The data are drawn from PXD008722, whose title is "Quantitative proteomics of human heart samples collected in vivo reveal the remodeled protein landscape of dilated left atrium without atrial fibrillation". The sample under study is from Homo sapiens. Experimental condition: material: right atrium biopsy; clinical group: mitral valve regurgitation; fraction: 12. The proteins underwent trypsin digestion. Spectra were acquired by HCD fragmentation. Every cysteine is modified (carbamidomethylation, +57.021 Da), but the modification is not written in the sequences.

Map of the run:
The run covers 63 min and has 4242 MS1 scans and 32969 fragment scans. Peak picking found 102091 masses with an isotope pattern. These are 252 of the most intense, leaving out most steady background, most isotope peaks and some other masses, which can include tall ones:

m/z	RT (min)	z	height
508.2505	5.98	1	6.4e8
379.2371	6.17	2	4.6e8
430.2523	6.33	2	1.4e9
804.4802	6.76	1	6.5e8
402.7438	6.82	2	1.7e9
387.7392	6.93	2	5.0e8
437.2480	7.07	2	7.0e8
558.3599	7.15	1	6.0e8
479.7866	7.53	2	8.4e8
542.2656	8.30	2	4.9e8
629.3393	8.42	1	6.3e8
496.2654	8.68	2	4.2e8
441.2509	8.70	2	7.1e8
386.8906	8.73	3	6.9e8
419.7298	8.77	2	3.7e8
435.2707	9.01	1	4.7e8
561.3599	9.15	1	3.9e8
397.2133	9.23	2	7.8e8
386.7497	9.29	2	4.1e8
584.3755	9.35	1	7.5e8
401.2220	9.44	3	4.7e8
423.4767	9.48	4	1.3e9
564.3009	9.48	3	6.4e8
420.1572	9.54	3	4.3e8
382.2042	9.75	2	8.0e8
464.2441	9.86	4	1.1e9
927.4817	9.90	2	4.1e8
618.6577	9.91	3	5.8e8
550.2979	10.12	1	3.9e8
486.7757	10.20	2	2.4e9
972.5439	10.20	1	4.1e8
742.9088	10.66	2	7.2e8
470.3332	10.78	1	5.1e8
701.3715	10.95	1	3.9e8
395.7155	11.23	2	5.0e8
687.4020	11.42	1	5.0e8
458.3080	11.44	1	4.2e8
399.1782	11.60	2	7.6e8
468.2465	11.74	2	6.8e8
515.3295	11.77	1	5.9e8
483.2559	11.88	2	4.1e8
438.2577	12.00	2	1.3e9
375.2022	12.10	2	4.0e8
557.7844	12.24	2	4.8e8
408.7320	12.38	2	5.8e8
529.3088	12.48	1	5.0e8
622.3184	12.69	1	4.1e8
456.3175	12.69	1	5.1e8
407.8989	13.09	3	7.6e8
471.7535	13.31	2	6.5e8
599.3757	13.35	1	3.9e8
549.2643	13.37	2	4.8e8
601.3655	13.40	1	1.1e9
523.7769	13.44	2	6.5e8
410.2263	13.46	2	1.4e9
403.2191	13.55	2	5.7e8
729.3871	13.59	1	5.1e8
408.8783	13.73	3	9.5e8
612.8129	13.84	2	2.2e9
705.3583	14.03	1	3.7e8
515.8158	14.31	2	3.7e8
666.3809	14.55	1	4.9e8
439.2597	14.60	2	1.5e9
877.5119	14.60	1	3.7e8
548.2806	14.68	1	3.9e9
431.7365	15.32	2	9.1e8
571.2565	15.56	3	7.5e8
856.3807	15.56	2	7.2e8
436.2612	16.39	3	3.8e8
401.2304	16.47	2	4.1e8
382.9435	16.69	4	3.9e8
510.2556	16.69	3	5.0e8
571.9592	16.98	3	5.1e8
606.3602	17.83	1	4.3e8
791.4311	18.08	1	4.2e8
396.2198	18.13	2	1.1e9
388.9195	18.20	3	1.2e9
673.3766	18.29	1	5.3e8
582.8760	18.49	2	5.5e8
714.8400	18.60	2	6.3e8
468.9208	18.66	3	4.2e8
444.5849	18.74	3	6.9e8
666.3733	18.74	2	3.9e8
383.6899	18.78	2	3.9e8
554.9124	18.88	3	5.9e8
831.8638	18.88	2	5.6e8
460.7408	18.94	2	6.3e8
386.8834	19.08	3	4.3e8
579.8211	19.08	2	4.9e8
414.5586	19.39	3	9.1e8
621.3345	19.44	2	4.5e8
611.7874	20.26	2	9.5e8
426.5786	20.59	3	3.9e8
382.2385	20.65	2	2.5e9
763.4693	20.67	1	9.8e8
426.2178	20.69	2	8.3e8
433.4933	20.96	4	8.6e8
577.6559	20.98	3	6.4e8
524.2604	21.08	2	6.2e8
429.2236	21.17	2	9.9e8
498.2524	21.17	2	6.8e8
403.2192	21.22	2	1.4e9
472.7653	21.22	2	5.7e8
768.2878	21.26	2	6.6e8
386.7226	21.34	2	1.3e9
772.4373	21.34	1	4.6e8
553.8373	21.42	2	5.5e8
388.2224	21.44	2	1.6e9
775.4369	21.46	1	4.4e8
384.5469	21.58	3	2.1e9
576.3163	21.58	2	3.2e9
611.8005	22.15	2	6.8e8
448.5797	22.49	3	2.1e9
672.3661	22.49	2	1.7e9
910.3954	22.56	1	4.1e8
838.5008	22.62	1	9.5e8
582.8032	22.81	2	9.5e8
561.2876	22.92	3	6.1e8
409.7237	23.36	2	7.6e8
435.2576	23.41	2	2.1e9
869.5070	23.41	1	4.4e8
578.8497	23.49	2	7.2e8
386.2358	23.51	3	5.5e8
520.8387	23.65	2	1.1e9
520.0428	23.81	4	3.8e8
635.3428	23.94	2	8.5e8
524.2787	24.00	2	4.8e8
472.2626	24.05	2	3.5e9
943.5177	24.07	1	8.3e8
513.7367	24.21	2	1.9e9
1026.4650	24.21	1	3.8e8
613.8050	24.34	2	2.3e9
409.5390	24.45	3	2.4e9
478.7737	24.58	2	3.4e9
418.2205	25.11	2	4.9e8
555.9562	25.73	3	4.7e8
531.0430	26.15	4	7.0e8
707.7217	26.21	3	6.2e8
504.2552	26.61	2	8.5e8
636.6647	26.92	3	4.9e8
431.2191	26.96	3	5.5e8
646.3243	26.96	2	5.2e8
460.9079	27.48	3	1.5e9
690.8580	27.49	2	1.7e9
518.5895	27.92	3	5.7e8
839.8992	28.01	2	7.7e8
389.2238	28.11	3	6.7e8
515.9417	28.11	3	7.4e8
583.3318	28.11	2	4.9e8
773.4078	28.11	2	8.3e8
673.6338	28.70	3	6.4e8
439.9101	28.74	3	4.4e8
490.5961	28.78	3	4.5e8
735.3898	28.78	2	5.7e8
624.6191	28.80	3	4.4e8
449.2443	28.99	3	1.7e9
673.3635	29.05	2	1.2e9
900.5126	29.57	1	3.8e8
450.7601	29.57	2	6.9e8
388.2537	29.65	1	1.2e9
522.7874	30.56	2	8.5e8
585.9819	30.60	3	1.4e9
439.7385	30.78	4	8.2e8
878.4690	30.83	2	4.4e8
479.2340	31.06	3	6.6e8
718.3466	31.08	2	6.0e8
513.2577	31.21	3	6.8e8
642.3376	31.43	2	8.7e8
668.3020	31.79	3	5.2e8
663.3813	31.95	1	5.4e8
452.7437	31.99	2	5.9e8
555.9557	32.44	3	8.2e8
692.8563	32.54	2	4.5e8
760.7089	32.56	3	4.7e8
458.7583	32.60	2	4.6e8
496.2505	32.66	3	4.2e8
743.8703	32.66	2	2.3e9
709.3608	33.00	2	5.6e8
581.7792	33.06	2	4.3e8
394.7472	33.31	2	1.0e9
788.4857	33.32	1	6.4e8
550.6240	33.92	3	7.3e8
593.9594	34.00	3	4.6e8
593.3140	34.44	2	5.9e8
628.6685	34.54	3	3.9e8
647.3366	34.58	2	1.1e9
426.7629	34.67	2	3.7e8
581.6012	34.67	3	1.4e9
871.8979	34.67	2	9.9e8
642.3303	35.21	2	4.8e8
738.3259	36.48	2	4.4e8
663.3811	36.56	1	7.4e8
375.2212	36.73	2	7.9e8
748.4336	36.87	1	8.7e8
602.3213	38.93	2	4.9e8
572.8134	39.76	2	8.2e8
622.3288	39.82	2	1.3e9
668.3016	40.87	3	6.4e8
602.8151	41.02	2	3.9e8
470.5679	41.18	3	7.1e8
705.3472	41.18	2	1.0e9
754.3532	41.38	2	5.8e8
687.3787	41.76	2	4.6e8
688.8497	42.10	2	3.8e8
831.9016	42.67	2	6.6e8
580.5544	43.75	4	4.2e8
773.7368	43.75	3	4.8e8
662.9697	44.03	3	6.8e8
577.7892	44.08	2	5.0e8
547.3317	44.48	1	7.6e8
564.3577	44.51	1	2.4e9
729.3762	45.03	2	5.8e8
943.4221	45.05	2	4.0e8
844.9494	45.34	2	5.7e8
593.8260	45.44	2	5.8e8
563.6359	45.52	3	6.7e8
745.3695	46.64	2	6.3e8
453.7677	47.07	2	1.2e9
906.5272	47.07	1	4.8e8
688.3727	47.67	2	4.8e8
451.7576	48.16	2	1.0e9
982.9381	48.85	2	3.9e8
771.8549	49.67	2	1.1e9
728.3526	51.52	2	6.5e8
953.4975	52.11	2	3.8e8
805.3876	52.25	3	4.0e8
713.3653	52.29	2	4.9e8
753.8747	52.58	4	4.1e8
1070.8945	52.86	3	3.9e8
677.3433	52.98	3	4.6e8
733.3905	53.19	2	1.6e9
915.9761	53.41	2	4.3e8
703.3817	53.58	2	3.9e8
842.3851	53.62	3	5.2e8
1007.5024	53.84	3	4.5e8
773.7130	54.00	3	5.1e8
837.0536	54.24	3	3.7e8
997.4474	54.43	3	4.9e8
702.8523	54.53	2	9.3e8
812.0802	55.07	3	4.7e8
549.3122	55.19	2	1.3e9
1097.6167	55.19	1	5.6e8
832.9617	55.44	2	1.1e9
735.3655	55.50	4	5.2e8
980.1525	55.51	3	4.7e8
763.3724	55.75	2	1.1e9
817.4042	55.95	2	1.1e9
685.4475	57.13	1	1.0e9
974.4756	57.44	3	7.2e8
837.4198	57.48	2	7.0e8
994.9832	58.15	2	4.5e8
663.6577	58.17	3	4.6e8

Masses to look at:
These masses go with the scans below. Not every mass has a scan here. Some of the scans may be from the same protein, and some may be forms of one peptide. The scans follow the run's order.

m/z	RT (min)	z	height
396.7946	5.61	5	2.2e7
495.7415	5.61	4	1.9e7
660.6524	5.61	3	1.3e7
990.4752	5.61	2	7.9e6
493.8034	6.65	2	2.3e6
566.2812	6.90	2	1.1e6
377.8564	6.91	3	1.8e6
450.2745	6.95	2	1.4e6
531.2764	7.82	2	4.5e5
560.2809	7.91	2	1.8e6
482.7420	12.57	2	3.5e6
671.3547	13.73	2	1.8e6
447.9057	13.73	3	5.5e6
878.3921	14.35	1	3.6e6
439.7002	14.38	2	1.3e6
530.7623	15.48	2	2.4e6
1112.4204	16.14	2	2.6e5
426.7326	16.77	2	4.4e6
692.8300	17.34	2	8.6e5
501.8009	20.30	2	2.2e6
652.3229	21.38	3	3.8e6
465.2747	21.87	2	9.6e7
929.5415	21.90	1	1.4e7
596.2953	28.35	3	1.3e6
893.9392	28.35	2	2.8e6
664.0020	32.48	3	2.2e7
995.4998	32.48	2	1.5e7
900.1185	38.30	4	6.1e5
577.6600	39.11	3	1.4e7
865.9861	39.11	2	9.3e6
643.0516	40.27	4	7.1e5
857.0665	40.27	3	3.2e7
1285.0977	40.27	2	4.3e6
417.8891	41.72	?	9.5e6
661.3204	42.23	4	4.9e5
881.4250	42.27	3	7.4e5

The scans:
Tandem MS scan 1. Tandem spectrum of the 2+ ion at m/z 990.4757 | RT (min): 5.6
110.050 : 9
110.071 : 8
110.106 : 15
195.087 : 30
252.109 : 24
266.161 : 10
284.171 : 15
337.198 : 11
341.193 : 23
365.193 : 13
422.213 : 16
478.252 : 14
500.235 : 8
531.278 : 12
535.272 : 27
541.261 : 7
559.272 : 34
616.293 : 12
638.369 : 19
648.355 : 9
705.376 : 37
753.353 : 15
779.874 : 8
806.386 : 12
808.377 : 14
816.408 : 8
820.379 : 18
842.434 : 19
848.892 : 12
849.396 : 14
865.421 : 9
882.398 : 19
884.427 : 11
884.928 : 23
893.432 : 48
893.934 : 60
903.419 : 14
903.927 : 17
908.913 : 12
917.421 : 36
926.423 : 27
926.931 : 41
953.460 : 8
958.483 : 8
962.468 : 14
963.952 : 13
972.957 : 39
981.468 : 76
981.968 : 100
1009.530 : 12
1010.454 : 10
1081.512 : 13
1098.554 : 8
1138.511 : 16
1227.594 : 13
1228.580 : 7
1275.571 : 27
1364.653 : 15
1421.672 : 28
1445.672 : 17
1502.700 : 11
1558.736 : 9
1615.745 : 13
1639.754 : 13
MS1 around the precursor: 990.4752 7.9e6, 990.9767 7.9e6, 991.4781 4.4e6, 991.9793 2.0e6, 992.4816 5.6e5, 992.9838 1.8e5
Likeliest peptide: GHGLGHGHEQQHGLGHGHK
Confidence: 0.99
Assignments:
110.071	immonium H
195.087	b2
252.109	b3
266.161	y2-H2O
284.171	y2
337.198	a4
341.193	y3
365.193	b4
422.213	b5
478.252	y4
531.278	a6
535.272	y5
541.261	b6-H2O
559.272	b6
616.293	b7
648.355	y6
705.376	y7
753.353	b8
779.874	y14²⁺
808.377	y15²⁺
820.379	b16²⁺
842.434	y8
848.892	b17²⁺
849.396	b17²⁺+i
882.398	b9
884.427	y17-H2O²⁺
884.928	y17-NH3²⁺
893.432	y17²⁺
893.934	y17²⁺+i
908.913	b18-NH3²⁺
917.421	b18²⁺
953.460	y9-NH3
981.468	prec-H2O²⁺
981.968	prec-NH3²⁺
1010.454	b10
1098.554	y10
1138.511	b11
1227.594	y11
1275.571	b12
1364.653	y12
1421.672	y13
1445.672	b14
1502.700	b15
1558.736	y14
1615.745	y15
1639.754	b16

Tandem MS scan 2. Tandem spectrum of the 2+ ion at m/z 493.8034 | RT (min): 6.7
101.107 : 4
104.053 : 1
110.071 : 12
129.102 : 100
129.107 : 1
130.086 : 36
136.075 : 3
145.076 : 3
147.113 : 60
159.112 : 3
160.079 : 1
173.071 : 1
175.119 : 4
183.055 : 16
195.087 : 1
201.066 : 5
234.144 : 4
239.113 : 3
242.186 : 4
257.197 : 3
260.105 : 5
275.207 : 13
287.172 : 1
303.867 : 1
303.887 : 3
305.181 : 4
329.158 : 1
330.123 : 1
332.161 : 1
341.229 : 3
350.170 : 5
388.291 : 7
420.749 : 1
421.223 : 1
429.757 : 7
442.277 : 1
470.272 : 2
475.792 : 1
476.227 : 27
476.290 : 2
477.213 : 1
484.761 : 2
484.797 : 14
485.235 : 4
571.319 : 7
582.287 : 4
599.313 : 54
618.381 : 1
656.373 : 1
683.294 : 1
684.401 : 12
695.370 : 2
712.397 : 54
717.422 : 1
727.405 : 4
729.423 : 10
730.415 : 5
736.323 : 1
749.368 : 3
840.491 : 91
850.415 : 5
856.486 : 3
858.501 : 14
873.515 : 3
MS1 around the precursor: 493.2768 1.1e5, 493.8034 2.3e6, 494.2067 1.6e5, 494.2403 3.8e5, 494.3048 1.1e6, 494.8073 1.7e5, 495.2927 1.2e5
Likeliest peptide: IAREEIKK
Confidence: 0.99
Assignments:
101.107	immonium K
129.102	y1-H2O
130.086	y1-NH3
147.113	y1
242.186	internal-IK
257.197	y2-H2O
275.207	y2
341.229	b3
388.291	y3
420.749	b7²⁺
442.277	a4
470.272	b4
484.797	prec-H2O²⁺
571.319	a5
582.287	b5-NH3
599.313	b5
684.401	a6
695.370	b6-NH3
712.397	b6
840.491	b7
856.486	y7-NH3
873.515	y7

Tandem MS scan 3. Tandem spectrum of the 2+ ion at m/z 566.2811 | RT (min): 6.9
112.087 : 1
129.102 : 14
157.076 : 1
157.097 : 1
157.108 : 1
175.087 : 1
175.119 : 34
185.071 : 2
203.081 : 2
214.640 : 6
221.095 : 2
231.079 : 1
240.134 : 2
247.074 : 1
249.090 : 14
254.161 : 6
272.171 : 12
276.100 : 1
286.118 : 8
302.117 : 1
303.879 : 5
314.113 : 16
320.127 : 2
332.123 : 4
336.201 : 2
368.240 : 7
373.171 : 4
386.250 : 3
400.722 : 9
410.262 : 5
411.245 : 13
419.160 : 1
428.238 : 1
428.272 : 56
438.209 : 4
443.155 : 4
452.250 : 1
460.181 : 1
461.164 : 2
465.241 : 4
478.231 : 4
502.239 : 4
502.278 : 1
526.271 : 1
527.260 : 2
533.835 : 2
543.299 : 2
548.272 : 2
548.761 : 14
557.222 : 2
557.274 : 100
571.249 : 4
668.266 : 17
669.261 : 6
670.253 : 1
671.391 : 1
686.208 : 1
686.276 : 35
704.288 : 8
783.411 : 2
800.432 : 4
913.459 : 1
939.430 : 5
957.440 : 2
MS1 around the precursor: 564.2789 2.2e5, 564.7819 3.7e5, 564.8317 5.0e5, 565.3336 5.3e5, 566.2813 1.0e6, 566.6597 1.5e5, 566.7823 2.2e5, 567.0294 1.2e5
Likeliest peptide: W[Oxidation]EEKDPRR
Confidence: 0.90
Assignments:
112.087	immonium R-NH3
157.108	y1-H2O
175.087	a1
175.119	y1
254.161	internal-PR
314.113	b2-H2O
332.123	b2
336.201	y5²⁺
373.171	internal-EKD
400.722	y6²⁺
410.262	y3-H2O
411.245	y3-NH3
428.272	y3
443.155	b3-H2O
461.164	b3
465.241	y7²⁺
526.271	y4-NH3
543.299	y4
557.274	prec-H2O²⁺
571.249	b4-H2O
671.391	y5
686.276	b5-H2O
704.288	b5
783.411	y6-NH3
800.432	y6
939.430	b7-H2O
957.440	b7

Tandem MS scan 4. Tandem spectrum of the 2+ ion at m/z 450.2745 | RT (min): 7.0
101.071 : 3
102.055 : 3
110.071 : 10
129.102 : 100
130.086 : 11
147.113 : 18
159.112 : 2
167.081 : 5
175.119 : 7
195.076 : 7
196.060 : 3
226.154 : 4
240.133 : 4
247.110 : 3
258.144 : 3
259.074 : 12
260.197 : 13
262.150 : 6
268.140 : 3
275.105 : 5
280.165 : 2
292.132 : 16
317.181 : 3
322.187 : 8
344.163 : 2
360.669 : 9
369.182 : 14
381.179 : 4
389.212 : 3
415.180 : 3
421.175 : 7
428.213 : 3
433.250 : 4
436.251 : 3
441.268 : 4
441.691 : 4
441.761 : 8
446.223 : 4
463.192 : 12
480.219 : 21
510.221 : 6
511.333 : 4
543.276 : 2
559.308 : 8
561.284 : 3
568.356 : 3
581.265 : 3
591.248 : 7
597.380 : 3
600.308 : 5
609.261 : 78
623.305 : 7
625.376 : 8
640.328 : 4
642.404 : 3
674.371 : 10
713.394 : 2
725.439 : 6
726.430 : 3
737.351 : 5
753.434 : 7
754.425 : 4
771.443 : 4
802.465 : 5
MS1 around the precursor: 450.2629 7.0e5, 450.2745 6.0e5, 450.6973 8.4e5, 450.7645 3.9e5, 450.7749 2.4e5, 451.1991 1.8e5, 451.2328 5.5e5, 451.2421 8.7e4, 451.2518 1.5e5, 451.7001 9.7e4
Likeliest peptide: QRIIGGQK
Confidence: 0.90
Assignments:
101.071	a1
129.102	y1-H2O
130.086	y1-NH3
147.113	y1
258.144	y2-NH3
268.140	b2-NH3
389.212	y4
441.268	prec-H2O²⁺
441.761	prec-NH3²⁺
511.333	b4
568.356	b5
597.380	a6
625.376	b6
725.439	a7
753.434	b7

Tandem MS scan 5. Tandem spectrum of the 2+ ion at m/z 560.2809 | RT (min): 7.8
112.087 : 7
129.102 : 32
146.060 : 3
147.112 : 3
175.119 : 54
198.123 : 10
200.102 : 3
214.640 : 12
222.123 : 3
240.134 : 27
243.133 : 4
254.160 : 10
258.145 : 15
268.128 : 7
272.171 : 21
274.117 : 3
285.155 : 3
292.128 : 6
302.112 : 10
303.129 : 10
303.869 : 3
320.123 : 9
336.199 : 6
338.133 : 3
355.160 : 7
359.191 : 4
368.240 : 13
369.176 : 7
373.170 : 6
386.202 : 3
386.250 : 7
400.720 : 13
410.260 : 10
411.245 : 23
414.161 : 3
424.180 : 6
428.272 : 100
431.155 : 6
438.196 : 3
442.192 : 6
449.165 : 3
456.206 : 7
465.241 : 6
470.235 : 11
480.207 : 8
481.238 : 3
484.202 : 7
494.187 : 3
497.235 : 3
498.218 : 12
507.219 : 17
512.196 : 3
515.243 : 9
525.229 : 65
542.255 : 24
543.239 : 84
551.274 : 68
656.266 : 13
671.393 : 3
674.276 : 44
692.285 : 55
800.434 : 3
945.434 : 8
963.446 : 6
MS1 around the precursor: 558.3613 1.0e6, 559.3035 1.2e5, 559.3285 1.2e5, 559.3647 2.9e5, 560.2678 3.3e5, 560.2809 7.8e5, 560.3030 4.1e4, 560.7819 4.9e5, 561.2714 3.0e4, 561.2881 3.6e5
Compared with scan 3, the neutral mass is about 12.00 Da lighter. Shared peaks include scan 3's y1, y3, y5, y5²⁺, y6, y6²⁺ and y7²⁺. Shifted by that mass: scan 3's b2 to 320.123, b3 to 449.165, b5 to 692.285, b7 to 945.434.
Likeliest peptide: W[Trp->Kynurenin]EEKDPRR
Confidence: 0.90
Assignments:
112.087	immonium R-NH3
175.119	y1
240.134	internal-EK-H2O
254.160	internal-PR
258.145	internal-EK
292.128	a2
302.112	b2-H2O
320.123	b2
336.199	y5²⁺
338.133	b5-NH3²⁺
355.160	internal-EKD-H2O
373.170	internal-EKD
400.720	y6²⁺
410.260	y3-H2O
411.245	y3-NH3
428.272	y3
431.155	b3-H2O
449.165	b3
465.241	y7²⁺
551.274	prec-H2O²⁺
671.393	y5
674.276	b5-H2O
692.285	b5
800.434	y6
945.434	b7

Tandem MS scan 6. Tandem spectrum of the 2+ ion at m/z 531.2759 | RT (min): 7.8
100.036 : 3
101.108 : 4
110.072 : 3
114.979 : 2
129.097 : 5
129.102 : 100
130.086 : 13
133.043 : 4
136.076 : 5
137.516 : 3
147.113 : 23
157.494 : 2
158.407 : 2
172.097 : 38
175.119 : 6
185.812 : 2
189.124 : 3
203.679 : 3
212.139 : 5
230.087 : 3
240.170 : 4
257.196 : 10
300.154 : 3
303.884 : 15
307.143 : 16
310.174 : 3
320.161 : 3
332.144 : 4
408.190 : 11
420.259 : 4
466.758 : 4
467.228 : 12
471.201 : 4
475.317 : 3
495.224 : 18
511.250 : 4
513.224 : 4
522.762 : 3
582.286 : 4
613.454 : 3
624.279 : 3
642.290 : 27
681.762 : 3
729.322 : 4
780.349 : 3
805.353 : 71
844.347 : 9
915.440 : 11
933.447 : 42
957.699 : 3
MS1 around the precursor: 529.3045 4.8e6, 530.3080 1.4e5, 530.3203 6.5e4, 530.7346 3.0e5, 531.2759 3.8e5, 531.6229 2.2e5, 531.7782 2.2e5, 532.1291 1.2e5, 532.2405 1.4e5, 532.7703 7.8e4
Likeliest peptide: KKYFSTCK
Confidence: 0.99
Assignments:
101.108	a1
129.102	y1-H2O
130.086	y1-NH3
133.043	immonium C(cam)
136.076	immonium Y
147.113	y1
240.170	b2-NH3
257.196	b2
307.143	y2
408.190	y3
420.259	b3
467.228	y7²⁺
495.224	y4
522.762	prec-NH3²⁺
624.279	y5-H2O
642.290	y5
805.353	y6
915.440	b7
933.447	y7

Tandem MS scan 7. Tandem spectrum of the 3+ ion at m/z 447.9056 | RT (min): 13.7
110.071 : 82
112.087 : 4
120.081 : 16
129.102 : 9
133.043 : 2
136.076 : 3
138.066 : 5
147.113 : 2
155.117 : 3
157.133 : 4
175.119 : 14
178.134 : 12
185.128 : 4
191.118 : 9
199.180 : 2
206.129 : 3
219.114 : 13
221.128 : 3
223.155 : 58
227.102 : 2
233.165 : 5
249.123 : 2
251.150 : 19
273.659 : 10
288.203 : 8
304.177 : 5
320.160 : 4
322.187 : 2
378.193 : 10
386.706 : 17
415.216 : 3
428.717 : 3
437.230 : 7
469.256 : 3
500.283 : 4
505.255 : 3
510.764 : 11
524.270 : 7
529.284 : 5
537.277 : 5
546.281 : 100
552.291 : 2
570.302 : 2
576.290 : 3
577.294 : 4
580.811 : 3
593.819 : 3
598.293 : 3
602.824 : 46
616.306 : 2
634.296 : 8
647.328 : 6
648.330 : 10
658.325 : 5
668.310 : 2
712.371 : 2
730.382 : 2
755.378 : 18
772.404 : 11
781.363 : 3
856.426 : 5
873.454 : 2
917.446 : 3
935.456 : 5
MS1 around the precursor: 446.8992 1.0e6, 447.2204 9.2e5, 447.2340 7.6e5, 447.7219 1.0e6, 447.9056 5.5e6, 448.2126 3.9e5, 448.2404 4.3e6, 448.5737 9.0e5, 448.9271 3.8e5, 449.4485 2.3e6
Likeliest peptide: HIAFTPESQRR
Confidence: 0.99
Assignments:
110.071	immonium H
112.087	immonium R-NH3
120.081	immonium F
157.133	internal-IA-CO
175.119	y1
185.128	internal-IA
191.118	internal-AF-CO
219.114	internal-AF
221.128	internal-FT-CO
223.155	a2
227.102	internal-PE
249.123	internal-FT
251.150	b2
273.659	y4²⁺
304.177	b3-H2O
320.160	internal-AFT
322.187	b3
378.193	y6-NH3²⁺
386.706	y6²⁺
428.717	y7-NH3²⁺
437.230	y7²⁺
469.256	b4
510.764	y8²⁺
529.284	y4-NH3
537.277	y9-H2O²⁺
546.281	y9²⁺
552.291	b5-H2O
570.302	b5
593.819	y10-H2O²⁺
598.293	internal-PESQR
602.824	y10²⁺
658.325	y5-NH3
755.378	y6-NH3
772.404	y6
856.426	y7-NH3
873.454	y7

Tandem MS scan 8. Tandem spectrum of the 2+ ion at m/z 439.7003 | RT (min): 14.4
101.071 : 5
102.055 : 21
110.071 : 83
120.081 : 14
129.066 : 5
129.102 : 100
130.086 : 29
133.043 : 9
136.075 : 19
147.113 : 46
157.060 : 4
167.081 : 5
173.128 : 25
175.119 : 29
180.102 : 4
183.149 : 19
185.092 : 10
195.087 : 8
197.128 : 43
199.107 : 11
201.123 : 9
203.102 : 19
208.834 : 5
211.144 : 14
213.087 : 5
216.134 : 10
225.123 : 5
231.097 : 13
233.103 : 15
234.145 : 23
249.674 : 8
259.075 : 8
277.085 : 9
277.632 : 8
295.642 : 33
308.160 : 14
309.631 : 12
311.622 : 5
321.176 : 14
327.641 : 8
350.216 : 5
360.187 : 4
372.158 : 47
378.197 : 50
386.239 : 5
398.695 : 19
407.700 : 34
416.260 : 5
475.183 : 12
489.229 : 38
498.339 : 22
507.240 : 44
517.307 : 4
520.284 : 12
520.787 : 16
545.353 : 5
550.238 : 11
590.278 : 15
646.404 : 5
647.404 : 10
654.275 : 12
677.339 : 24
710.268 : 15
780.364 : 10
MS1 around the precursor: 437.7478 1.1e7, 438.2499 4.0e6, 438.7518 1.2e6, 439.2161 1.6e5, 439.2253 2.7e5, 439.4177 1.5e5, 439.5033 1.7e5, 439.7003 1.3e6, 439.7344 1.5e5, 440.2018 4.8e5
Likeliest peptide: [Gln->pyro-Glu]-QLM[Oxidation]EGSSK
Confidence: 0.99
Assignments:
101.071	immonium Q
102.055	immonium E
129.102	y1-H2O
130.086	y1-NH3
147.113	y1
197.128	a2
216.134	y2-H2O
225.123	b2
234.145	y2
295.642	y6-CH4SO²⁺
308.160	b3-CH4SO
321.176	y3
327.641	y6²⁺
360.187	y4-H2O
372.158	b3
378.197	y4
407.700	prec-CH4SO²⁺
489.229	y5-H2O
507.240	y5
590.278	y6-CH4SO
654.275	y6

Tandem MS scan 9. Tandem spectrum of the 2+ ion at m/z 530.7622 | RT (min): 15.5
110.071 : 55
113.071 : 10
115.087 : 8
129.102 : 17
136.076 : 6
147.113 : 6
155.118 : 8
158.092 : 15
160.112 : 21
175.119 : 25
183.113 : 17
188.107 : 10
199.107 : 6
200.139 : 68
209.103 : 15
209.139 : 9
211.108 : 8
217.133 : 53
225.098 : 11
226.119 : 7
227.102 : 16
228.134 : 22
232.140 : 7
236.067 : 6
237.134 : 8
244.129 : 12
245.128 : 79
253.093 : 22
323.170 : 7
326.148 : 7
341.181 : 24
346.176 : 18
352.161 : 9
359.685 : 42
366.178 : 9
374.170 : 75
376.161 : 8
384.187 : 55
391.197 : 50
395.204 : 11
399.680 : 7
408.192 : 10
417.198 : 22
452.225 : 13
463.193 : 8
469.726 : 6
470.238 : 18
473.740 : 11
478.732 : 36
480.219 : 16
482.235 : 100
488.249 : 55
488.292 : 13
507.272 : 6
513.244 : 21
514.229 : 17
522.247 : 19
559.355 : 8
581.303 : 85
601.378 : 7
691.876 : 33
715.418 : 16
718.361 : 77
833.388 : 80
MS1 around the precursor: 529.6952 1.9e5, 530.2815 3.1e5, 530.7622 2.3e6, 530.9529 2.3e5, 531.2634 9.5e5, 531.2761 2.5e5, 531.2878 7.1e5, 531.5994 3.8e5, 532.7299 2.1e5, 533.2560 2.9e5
Likeliest peptide: no reliable match

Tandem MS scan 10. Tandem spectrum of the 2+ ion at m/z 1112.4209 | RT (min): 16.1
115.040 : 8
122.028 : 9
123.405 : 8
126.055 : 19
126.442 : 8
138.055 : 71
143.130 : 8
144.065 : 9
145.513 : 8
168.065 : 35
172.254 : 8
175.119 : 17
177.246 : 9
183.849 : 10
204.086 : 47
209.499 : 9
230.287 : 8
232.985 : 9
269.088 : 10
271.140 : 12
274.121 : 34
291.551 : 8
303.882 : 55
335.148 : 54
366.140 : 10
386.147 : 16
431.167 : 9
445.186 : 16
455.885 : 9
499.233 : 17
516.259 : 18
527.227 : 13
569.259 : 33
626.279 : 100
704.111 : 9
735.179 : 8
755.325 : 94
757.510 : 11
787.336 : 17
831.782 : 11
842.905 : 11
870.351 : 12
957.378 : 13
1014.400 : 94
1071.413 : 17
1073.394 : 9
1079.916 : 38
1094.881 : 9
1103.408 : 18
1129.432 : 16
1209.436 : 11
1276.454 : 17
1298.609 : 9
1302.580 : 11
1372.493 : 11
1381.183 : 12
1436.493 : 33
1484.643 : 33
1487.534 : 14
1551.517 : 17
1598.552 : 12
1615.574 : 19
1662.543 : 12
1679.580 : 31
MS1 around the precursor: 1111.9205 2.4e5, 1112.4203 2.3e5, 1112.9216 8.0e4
Likeliest peptide: LCNGVQDCM[Oxidation]DGSDEGPHCR with an M+1 precursor
Confidence: 0.99
Assignments:
175.119	y1
271.140	internal-NGV
274.121	b2
335.148	y2
431.167	internal-CNGV
445.186	b4
527.227	b5-NH3
569.259	y4
626.279	y5
755.325	y6
787.336	b7
831.782	y14-NH3²⁺
870.351	y7
957.378	y8
1014.400	y9
1079.916	prec-CH4SO²⁺
1103.408	prec-NH3²⁺
1129.432	y10
1209.436	b10
1276.454	y11
1372.493	y12-CH4SO
1436.493	y12
1551.517	y13
1615.574	y14-CH4SO
1662.543	y14-NH3
1679.580	y14

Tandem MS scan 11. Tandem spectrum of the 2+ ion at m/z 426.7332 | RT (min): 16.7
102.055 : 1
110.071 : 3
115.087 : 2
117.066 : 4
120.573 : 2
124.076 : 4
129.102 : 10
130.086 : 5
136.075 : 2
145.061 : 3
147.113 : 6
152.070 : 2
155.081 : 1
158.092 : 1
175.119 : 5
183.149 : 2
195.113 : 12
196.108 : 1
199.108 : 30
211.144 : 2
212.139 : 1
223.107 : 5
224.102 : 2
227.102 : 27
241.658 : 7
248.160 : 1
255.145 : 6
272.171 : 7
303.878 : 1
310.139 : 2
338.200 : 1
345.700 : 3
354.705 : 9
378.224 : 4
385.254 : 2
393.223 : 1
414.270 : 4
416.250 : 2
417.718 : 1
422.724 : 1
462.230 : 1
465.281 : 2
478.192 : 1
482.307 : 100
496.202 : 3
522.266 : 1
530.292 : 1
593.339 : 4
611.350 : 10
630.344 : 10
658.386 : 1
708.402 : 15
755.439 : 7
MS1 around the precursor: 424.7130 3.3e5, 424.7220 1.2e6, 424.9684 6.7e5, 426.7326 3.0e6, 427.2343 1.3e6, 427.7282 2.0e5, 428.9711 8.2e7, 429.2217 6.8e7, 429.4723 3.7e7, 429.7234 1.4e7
Likeliest peptide: GSPEPLPR
Confidence: 0.99
Assignments:
102.055	immonium E
117.066	a2
145.061	b2
158.092	y1-NH3
175.119	y1
183.149	internal-PL-CO
199.108	internal-PE-CO
211.144	internal-PL
224.102	b3-H2O
227.102	internal-PE
241.658	y4²⁺
255.145	y2-NH3
272.171	y2
345.700	y6-H2O²⁺
354.705	y6²⁺
385.254	y3
465.281	y4-NH3
482.307	y4
593.339	y5-H2O
611.350	y5
708.402	y6

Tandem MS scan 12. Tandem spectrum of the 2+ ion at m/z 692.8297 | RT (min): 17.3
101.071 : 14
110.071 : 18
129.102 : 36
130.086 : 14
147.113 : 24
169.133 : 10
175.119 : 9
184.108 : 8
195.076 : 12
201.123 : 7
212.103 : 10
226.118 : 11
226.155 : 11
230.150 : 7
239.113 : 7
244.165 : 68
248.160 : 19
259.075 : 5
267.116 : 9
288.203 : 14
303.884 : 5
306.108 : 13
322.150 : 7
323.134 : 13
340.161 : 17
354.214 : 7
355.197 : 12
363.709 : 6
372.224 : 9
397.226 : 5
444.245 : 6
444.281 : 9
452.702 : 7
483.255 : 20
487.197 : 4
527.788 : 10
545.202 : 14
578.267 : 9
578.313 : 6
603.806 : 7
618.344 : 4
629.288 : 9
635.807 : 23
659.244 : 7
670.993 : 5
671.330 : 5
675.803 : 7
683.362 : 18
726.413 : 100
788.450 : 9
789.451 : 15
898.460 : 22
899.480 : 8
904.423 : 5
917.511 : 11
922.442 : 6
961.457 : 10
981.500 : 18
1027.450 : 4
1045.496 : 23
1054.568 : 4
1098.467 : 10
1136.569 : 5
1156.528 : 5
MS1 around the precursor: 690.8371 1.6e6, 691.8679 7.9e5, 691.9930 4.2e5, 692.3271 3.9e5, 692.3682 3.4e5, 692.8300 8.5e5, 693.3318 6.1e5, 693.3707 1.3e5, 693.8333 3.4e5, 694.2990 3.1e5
Likeliest peptide: NPQM[Oxidation]GDPGSLQPK
Confidence: 0.99
Assignments:
101.071	immonium Q
129.102	y1-H2O
130.086	y1-NH3
147.113	y1
184.108	a2
195.076	b2-NH3
201.123	internal-SL
212.103	b2
226.118	internal-PQ
226.155	y2-H2O
244.165	y2
322.150	b3-H2O
323.134	b3-NH3
340.161	b3
354.214	y3-H2O
355.197	y3-NH3
363.709	y7²⁺
372.224	y3
483.255	internal-PGSLQ
487.197	b4
545.202	internal-PQM[Oxidation]GD
603.806	y12-CH4SO²⁺
635.807	y12²⁺
659.244	b6
726.413	y7
898.460	y9
981.500	y10-CH4SO
1045.496	y10
1156.528	y11-NH3

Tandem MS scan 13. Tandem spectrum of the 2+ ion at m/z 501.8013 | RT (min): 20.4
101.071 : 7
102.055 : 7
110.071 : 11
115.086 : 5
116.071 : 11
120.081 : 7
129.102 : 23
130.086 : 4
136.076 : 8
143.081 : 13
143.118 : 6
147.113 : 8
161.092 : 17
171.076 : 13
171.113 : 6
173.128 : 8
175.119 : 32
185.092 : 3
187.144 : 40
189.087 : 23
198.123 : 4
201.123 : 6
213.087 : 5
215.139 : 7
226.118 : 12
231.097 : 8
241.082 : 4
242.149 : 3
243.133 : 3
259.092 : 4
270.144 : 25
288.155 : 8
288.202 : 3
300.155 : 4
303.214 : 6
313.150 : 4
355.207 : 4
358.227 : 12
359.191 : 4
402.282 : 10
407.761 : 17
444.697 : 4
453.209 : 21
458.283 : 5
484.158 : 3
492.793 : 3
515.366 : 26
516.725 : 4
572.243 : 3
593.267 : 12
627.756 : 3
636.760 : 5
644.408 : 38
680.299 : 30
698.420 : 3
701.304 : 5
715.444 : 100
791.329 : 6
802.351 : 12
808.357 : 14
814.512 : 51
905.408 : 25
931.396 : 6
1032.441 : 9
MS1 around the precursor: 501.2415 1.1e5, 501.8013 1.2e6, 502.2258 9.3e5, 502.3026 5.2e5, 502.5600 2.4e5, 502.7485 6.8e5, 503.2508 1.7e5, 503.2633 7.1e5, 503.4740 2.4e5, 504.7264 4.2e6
Likeliest peptide: STVAQ[Deamidated]LVKR
Confidence: 0.99
Assignments:
143.118	internal-VA-CO
161.092	a2
171.076	b2-H2O
171.113	internal-VA
173.128	internal-TV-CO
175.119	y1
189.087	b2
201.123	internal-TV
215.139	internal-Q[Deamidated]L-CO
243.133	internal-Q[Deamidated]L
270.144	b3-H2O
288.155	b3
300.155	internal-VAQ[Deamidated]
303.214	y2
358.227	y6²⁺
359.191	b4
402.282	y3
407.761	y7²⁺
458.283	y8²⁺
492.793	prec-H2O²⁺
515.366	y4
644.408	y5
698.420	y6-NH3
715.444	y6
814.512	y7

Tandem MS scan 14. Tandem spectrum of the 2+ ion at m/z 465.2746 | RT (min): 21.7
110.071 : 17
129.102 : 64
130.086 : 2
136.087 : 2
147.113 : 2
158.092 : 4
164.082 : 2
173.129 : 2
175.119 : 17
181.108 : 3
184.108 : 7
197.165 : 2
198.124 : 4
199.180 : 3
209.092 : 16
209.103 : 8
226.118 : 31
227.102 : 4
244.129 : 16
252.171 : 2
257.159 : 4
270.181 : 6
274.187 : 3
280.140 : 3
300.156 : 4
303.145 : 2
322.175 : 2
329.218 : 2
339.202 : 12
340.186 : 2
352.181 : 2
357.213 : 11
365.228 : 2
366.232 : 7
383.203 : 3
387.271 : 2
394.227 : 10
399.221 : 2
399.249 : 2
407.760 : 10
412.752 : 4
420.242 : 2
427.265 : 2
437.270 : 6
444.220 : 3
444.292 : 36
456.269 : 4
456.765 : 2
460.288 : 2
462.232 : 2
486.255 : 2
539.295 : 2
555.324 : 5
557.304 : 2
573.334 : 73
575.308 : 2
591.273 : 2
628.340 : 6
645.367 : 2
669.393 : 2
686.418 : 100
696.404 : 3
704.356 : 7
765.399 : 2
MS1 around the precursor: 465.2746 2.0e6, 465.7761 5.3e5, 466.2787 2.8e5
Likeliest peptide: DKLEGLVR
Confidence: 0.99
Assignments:
158.092	y1-NH3
175.119	y1
226.118	b2-H2O
227.102	b2-NH3
244.129	b2
257.159	y2-NH3
270.181	internal-GLV
274.187	y2
300.156	internal-LEG
329.218	a3
339.202	b3-H2O
340.186	b3-NH3
357.213	b3
387.271	y3
399.221	internal-EGLV
399.249	y7-NH3²⁺
407.760	y7²⁺
427.265	y4-NH3
444.292	y4
456.269	prec-H2O²⁺
456.765	prec-NH3²⁺
486.255	b4
555.324	y5-H2O
573.334	y5
669.393	y6-NH3
686.418	y6

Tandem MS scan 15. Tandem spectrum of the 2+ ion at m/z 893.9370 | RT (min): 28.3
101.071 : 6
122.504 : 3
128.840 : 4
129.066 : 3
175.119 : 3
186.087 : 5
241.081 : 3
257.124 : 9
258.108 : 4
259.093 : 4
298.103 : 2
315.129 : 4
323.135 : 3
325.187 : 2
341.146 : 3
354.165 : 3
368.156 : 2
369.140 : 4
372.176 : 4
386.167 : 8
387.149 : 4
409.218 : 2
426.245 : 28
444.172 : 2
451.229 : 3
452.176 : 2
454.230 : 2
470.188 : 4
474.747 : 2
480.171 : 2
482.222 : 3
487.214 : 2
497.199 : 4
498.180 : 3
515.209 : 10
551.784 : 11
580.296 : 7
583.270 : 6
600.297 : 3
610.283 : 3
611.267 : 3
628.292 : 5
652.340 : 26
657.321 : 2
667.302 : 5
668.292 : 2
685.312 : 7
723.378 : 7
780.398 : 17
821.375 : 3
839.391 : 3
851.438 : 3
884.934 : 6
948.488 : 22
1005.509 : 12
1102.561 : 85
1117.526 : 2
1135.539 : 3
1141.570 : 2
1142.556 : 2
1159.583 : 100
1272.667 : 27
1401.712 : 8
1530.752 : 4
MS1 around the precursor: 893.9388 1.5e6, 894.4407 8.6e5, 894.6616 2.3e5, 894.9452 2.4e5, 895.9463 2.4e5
Likeliest peptide: AGQEELGPGPAGAPEPGPR
Confidence: 0.99
Assignments:
101.071	a2
129.066	b2
175.119	y1
186.087	internal-GQ
241.081	internal-EE-H2O
257.124	b3
258.108	internal-QE
259.093	internal-EE
315.129	internal-GQE
325.187	internal-LGPG
354.165	internal-EEL-H2O
368.156	b4-H2O
369.140	b4-NH3
372.176	internal-EEL
386.167	b4
387.149	internal-QEE
409.218	y4-NH3
426.245	y4
444.172	internal-GQEE
451.229	internal-PGPAGA
474.747	y10²⁺
487.214	a5
497.199	b5-H2O
498.180	b5-NH3
515.209	b5
551.784	y12²⁺
580.296	y13²⁺
600.297	a6
610.283	b6-H2O
611.267	b6-NH3
628.292	b6
652.340	y6
657.321	a7
667.302	b7-H2O
668.292	b7-NH3
685.312	b7
723.378	y7
780.398	y8
821.375	b9-H2O
839.391	b9
851.438	y9
884.934	prec-H2O²⁺
948.488	y10
1005.509	y11
1102.561	y12
1117.526	b13-H2O
1135.539	b13
1141.570	y13-H2O
1142.556	y13-NH3
1159.583	y13
1272.667	y14
1401.712	y15
1530.752	y16

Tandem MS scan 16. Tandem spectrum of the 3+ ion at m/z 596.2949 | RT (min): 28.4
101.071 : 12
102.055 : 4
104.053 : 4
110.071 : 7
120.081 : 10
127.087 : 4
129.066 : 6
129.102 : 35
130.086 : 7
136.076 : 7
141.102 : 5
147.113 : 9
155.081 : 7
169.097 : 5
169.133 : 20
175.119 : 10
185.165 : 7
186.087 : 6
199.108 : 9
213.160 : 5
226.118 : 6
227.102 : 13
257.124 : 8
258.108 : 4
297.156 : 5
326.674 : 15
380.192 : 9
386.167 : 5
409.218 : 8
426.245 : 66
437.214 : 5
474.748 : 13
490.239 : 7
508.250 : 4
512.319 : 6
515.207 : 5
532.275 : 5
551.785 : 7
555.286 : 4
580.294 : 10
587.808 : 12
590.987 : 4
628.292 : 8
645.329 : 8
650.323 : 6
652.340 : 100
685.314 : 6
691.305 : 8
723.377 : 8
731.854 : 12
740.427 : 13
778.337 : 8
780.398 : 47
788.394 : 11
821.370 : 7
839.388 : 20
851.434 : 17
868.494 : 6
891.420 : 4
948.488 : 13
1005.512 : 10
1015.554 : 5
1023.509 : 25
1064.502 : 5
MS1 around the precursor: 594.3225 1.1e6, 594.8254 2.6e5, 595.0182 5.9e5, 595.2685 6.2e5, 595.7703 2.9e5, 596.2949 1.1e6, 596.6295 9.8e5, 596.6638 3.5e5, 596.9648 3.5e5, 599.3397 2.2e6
Same neutral mass as scan 15, at another charge and at about the same time. Recurring here: scan 15's y7, y8, y9, y10, y10²⁺, y11, y12²⁺ and y13²⁺.
Likeliest peptide: AGQEELGPGPAGAPEPGPR
Confidence: 0.99
Assignments:
101.071	a2
102.055	immonium E
127.087	internal-GP-CO
129.066	b2
141.102	internal-PA-CO
155.081	internal-GP
169.097	internal-PA
175.119	y1
186.087	internal-GQ
199.108	internal-PE-CO
226.118	internal-GPA
227.102	internal-PE
257.124	b3
258.108	internal-QE
297.156	internal-PAGA
326.674	y6²⁺
380.192	internal-PGPAG
386.167	b4
409.218	y4-NH3
426.245	y4
474.748	y10²⁺
515.207	b5
551.785	y12²⁺
555.286	y5
580.294	y13²⁺
628.292	b6
652.340	y6
685.314	b7
723.377	y7
780.398	y8
821.370	b9-H2O
839.388	b9
851.434	y9
948.488	y10
1005.512	y11
1064.502	b12

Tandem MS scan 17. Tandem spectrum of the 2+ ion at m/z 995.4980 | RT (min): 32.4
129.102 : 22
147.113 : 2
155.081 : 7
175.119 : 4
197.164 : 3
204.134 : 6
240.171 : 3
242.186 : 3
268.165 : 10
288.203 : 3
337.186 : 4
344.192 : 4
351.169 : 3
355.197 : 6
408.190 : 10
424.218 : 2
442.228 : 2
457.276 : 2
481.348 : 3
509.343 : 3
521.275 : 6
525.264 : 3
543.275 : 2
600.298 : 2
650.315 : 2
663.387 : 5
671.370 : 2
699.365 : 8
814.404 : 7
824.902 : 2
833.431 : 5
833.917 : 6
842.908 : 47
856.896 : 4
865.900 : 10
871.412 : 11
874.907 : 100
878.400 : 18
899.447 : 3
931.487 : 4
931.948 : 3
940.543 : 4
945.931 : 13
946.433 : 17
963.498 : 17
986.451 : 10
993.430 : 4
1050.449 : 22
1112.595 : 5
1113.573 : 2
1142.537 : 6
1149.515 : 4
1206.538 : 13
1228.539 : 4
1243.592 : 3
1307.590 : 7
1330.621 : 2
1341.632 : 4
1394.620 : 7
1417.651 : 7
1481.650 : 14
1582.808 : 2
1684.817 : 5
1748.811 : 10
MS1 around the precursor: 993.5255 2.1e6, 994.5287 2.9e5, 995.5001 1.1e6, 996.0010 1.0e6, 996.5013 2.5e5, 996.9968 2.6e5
Likeliest peptide: KIPGISSTGVGDGGNELGM[Oxidation]GK
Confidence: 0.99
Assignments:
129.102	y1-H2O
147.113	y1
155.081	internal-PG
204.134	y2
242.186	b2
268.165	internal-IPG
344.192	y4-CH4SO
351.169	y3
355.197	internal-PGIS
408.190	y4
442.228	internal-PGISS
457.276	y5-CH4SO
481.348	a5
509.343	b5
521.275	y5
543.275	internal-PGISST
650.315	y6
814.404	y9-CH4SO
842.908	y19-CH4SO²⁺
865.900	y19-H2O²⁺
874.907	y19²⁺
878.400	y9
940.543	b10
963.498	prec-CH4SO²⁺
986.451	y11-CH4SO
993.430	y10
1050.449	y11
1112.595	b12
1142.537	y13-CH4SO
1149.515	y12
1206.538	y13
1243.592	y14-CH4SO
1307.590	y14
1330.621	y15-CH4SO
1394.620	y15
1417.651	y16-CH4SO
1481.650	y16
1582.808	b17
1684.817	y19-CH4SO
1748.811	y19

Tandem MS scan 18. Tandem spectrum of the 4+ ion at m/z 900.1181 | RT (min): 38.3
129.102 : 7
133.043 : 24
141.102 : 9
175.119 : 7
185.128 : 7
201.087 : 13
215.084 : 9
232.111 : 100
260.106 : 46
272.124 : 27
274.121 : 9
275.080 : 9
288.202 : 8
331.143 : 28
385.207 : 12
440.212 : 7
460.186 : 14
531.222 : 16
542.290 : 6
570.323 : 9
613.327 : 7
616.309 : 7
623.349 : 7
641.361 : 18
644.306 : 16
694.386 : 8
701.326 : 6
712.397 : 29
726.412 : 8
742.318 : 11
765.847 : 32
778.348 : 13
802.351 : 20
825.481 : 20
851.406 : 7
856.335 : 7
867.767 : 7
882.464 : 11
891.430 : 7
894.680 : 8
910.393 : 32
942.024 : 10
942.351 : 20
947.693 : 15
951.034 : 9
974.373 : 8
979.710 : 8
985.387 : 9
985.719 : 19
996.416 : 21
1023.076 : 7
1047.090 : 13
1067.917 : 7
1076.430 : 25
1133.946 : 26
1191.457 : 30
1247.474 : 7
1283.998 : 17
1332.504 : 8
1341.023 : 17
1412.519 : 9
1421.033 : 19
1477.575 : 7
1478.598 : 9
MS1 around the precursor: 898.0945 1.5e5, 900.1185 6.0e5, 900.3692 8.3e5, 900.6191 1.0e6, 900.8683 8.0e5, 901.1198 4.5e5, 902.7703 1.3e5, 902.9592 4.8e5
Likeliest peptide: CVAEALLCNGQDDCGDSSDERGCHINECLSR
Confidence: 0.99
Assignments:
133.043	a1
175.119	y1
185.128	internal-AL
201.087	internal-AE
232.111	a2
260.106	b2
272.124	internal-AEA
274.121	internal-LC
275.080	internal-CN
331.143	b3
385.207	internal-AEAL
460.186	b4
531.222	b5
616.309	a6
644.306	b6
701.326	y11²⁺
765.847	y12²⁺
778.348	y6
856.335	y22³⁺
891.430	y7
910.393	y15²⁺
947.693	y24³⁺
985.387	y25³⁺
985.719	y25³⁺+i
996.416	y17²⁺
1023.076	y26³⁺
1067.917	y18-NH3²⁺
1076.430	y18²⁺
1133.946	y19²⁺
1191.457	y20²⁺
1283.998	y22²⁺
1332.504	y23-NH3²⁺
1341.023	y23²⁺
1412.519	y24-NH3²⁺
1421.033	y24²⁺
1477.575	y25²⁺

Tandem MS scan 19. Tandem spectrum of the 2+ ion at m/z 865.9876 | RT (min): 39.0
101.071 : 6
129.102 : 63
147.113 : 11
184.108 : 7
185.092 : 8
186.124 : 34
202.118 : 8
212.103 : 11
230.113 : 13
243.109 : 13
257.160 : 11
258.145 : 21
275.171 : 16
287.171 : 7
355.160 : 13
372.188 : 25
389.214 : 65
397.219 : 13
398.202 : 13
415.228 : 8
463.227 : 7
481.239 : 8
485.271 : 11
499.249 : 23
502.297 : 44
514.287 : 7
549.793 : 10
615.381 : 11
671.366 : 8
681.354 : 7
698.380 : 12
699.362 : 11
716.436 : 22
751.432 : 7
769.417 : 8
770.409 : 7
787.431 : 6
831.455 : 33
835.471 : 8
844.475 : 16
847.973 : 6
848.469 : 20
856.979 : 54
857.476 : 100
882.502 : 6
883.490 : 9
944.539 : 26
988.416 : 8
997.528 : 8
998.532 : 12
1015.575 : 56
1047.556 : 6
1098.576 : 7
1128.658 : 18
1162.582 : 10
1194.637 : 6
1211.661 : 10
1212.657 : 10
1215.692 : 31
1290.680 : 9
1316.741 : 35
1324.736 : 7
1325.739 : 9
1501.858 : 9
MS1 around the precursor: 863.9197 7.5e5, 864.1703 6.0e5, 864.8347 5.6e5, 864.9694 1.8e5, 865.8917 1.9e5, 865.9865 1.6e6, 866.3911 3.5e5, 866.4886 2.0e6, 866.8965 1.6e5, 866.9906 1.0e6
Likeliest peptide: QTGKTSIAIDTIINQK
Confidence: 0.99
Assignments:
101.071	a1
129.102	y1-H2O
147.113	y1
186.124	internal-GK
202.118	a2
212.103	b2-H2O
230.113	b2
243.109	internal-NQ
257.160	y2-H2O
258.145	y2-NH3
275.171	y2
287.171	internal-TGK
372.188	y3-NH3
389.214	y3
397.219	b4-H2O
398.202	b4-NH3
415.228	b4
485.271	y4-NH3
499.249	b5-NH3
502.297	y4
549.793	b11-H2O²⁺
615.381	y5
698.380	b7-H2O
699.362	b7-NH3
716.436	y6
751.432	y14²⁺
769.417	b8-H2O
770.409	b8-NH3
787.431	b8
831.455	y7
856.979	prec-H2O²⁺
857.476	prec-NH3²⁺
882.502	b9-H2O
883.490	b9-NH3
944.539	y8
997.528	b10-H2O
1015.575	y9
1098.576	b11-H2O
1128.658	y10
1211.661	b12-H2O
1212.657	b12-H2O+i
1215.692	y11
1316.741	y12
1324.736	b13-H2O
1325.739	b13-NH3
1501.858	y14

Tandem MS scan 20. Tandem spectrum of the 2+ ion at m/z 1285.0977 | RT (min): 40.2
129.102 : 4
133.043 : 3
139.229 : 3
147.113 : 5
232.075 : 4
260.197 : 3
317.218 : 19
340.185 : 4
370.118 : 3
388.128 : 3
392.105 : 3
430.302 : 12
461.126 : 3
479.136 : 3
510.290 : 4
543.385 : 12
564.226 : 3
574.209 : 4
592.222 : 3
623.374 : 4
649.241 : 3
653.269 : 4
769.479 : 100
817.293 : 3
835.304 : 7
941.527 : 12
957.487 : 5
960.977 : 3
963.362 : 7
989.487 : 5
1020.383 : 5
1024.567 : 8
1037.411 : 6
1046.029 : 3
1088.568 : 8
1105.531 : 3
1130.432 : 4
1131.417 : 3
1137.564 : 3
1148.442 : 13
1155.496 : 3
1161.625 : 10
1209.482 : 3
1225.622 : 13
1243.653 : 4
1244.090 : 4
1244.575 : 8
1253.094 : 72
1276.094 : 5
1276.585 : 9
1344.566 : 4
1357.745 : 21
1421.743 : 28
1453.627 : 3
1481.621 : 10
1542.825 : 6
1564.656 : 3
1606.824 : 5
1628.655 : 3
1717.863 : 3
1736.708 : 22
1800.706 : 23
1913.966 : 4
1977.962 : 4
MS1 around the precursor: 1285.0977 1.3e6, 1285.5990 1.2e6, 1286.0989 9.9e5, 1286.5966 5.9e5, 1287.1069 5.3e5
Likeliest peptide: ACCSLGGEQGQPVHM[Oxidation]GDPELLGIK
Confidence: 0.99
Assignments:
129.102	y1-H2O
133.043	immonium C(cam)
147.113	y1
232.075	b2
260.197	y2
317.218	y3
340.185	internal-PEL
392.105	b3
430.302	y4
461.126	b4-H2O
479.136	b4
510.290	internal-PELLG
543.385	y5
564.226	a5
574.209	b5-H2O
592.222	b5
623.374	internal-PELLGI
649.241	b6
653.269	internal-PVHM[Oxidation]GD
769.479	y7
817.293	b8-H2O
835.304	b8
941.527	y9
957.487	y19-CH4SO²⁺
960.977	y18²⁺
963.362	b9
989.487	y19²⁺
1020.383	b10
1024.567	y10-CH4SO
1046.029	y20²⁺
1088.568	y10
1130.432	b11-H2O
1131.417	b11-NH3
1148.442	b11
1155.496	b22²⁺
1161.625	y11-CH4SO
1225.622	y11
1253.094	prec-CH4SO²⁺
1276.094	prec-H2O²⁺
1276.585	prec-NH3²⁺
1344.566	b13
1357.745	y13-CH4SO
1421.743	y13
1453.627	a14
1481.621	b14
1542.825	y15-CH4SO
1564.656	b15-CH4SO
1606.824	y15
1628.655	b15
1717.863	y16-NH3
1736.708	b17-CH4SO
1800.706	b17
1913.966	y19-CH4SO
1977.962	y19

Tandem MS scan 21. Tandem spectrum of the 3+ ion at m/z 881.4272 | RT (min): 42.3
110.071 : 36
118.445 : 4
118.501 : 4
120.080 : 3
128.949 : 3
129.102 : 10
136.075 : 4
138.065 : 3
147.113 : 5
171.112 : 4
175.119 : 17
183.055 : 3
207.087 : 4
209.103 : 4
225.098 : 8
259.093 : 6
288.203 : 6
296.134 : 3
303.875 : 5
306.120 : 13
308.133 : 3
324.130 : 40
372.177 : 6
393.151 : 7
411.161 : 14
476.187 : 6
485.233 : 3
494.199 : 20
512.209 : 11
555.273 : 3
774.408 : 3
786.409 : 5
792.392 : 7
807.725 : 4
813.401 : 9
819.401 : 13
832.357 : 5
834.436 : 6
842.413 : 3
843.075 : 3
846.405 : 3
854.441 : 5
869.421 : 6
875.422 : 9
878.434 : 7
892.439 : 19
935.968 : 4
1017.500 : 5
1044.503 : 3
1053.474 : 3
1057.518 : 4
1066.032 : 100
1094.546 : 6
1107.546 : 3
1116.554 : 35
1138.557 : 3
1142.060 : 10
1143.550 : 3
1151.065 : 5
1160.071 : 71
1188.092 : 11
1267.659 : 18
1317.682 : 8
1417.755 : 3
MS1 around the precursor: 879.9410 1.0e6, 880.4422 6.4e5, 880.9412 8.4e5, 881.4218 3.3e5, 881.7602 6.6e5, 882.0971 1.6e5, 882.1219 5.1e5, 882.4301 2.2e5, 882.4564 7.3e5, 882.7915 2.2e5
Likeliest peptide: DAHSTPYYYARPQTLPLSYQDR
Confidence: 0.90
Assignments:
110.071	immonium H
136.075	immonium Y
175.119	y1
207.087	internal-HS-H2O
209.103	internal-AH
225.098	internal-HS
296.134	a3
306.120	b3-H2O
324.130	b3
393.151	b4-H2O
411.161	b4
494.199	b5-H2O
512.209	b5
819.401	y20³⁺
854.441	y14²⁺
875.422	prec-H2O³⁺
878.434	y7
935.968	y15²⁺
1017.500	y16²⁺
1057.518	y17-NH3²⁺
1066.032	y17²⁺
1107.546	y18-H2O²⁺
1116.554	y18²⁺
1151.065	y19-H2O²⁺
1160.071	y19²⁺
1317.682	y11

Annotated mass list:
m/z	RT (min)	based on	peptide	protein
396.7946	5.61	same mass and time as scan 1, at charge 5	GHGLGHGHEQQHGLGHGHK	KNG1
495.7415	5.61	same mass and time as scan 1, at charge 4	GHGLGHGHEQQHGLGHGHK	KNG1
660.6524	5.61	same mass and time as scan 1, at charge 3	GHGLGHGHEQQHGLGHGHK	KNG1
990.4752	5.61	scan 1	GHGLGHGHEQQHGLGHGHK	KNG1
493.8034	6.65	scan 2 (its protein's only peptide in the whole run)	IAREEIKK	COX20 (rests on one peptide)
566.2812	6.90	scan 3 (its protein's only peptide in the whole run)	W[Oxidation]EEKDPRR	NDUFA8 (rests on one peptide)
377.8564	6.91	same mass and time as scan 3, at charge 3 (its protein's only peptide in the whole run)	W[Oxidation]EEKDPRR	NDUFA8 (rests on one peptide)
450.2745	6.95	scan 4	QRIIGGQK	C1R
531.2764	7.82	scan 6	KKYFSTCK	POSTN
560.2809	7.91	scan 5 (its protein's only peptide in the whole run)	W[Trp->Kynurenin]EEKDPRR	NDUFA8 (rests on one peptide)
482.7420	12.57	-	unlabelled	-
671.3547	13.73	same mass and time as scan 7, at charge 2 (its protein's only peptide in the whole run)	HIAFTPESQRR	PPP6R3 (rests on one peptide)
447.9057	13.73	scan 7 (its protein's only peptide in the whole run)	HIAFTPESQRR	PPP6R3 (rests on one peptide)
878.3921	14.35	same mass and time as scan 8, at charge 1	[Gln->pyro-Glu]-QLM[Oxidation]EGSSK	HIBCH
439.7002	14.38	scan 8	[Gln->pyro-Glu]-QLM[Oxidation]EGSSK	HIBCH
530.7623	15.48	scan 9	unlabelled	-
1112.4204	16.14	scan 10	LCNGVQDCM[Oxidation]DGSDEGPHCR with an M+1 precursor	LRP1
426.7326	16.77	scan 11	GSPEPLPR	PERM1
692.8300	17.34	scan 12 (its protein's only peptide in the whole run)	NPQM[Oxidation]GDPGSLQPK	FNBP1L (rests on one peptide)
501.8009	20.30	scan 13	STVAQ[Deamidated]LVKR	ATP5F1A
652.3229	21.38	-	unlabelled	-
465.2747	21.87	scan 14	DKLEGLVR	DGLUCY
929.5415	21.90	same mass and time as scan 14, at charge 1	DKLEGLVR	DGLUCY
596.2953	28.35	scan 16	AGQEELGPGPAGAPEPGPR	PERM1
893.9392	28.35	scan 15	AGQEELGPGPAGAPEPGPR	PERM1
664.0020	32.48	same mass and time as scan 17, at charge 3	KIPGISSTGVGDGGNELGM[Oxidation]GK	DGLUCY
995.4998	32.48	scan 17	KIPGISSTGVGDGGNELGM[Oxidation]GK	DGLUCY
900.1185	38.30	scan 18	CVAEALLCNGQDDCGDSSDERGCHINECLSR	LRP1
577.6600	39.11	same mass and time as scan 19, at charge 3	QTGKTSIAIDTIINQK	ATP5F1A
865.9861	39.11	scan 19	QTGKTSIAIDTIINQK	ATP5F1A
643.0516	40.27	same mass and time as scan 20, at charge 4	ACCSLGGEQGQPVHM[Oxidation]GDPELLGIK	DGLUCY
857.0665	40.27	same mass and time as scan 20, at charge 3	ACCSLGGEQGQPVHM[Oxidation]GDPELLGIK	DGLUCY
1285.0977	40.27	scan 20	ACCSLGGEQGQPVHM[Oxidation]GDPELLGIK	DGLUCY
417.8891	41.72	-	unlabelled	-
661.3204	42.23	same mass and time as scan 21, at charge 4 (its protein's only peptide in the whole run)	DAHSTPYYYARPQTLPLSYQDR	TUBGCP3 (rests on one peptide)
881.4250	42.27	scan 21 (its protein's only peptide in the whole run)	DAHSTPYYYARPQTLPLSYQDR	TUBGCP3 (rests on one peptide)

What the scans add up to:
- Scans 10 and 18: 2 peptides of Prolow-density lipoprotein receptor-related protein 1 (LRP1, Q07954). These scans cover residues 91-109 and 2917-2947 of its 4544 residues.
- Scans 11, 15 and 16: 2 peptides of PGC-1 and ERR-induced regulator in muscle protein 1 (PERM1, Q5SV97). These scans cover residues 223-241 and 632-639 of its 790 residues.
- Scans 13 and 19: 2 peptides of ATP synthase F(1) complex subunit alpha, mitochondrial (ATP5F1A, P25705). These scans cover residues 215-230 and 254-262 of its 553 residues.
- Scans 14, 17 and 20: 3 peptides of D-glutamate cyclase, mitochondrial (DGLUCY, Q7Z3D6). These scans cover residues 172-203 and 469-489 of its 616 residues.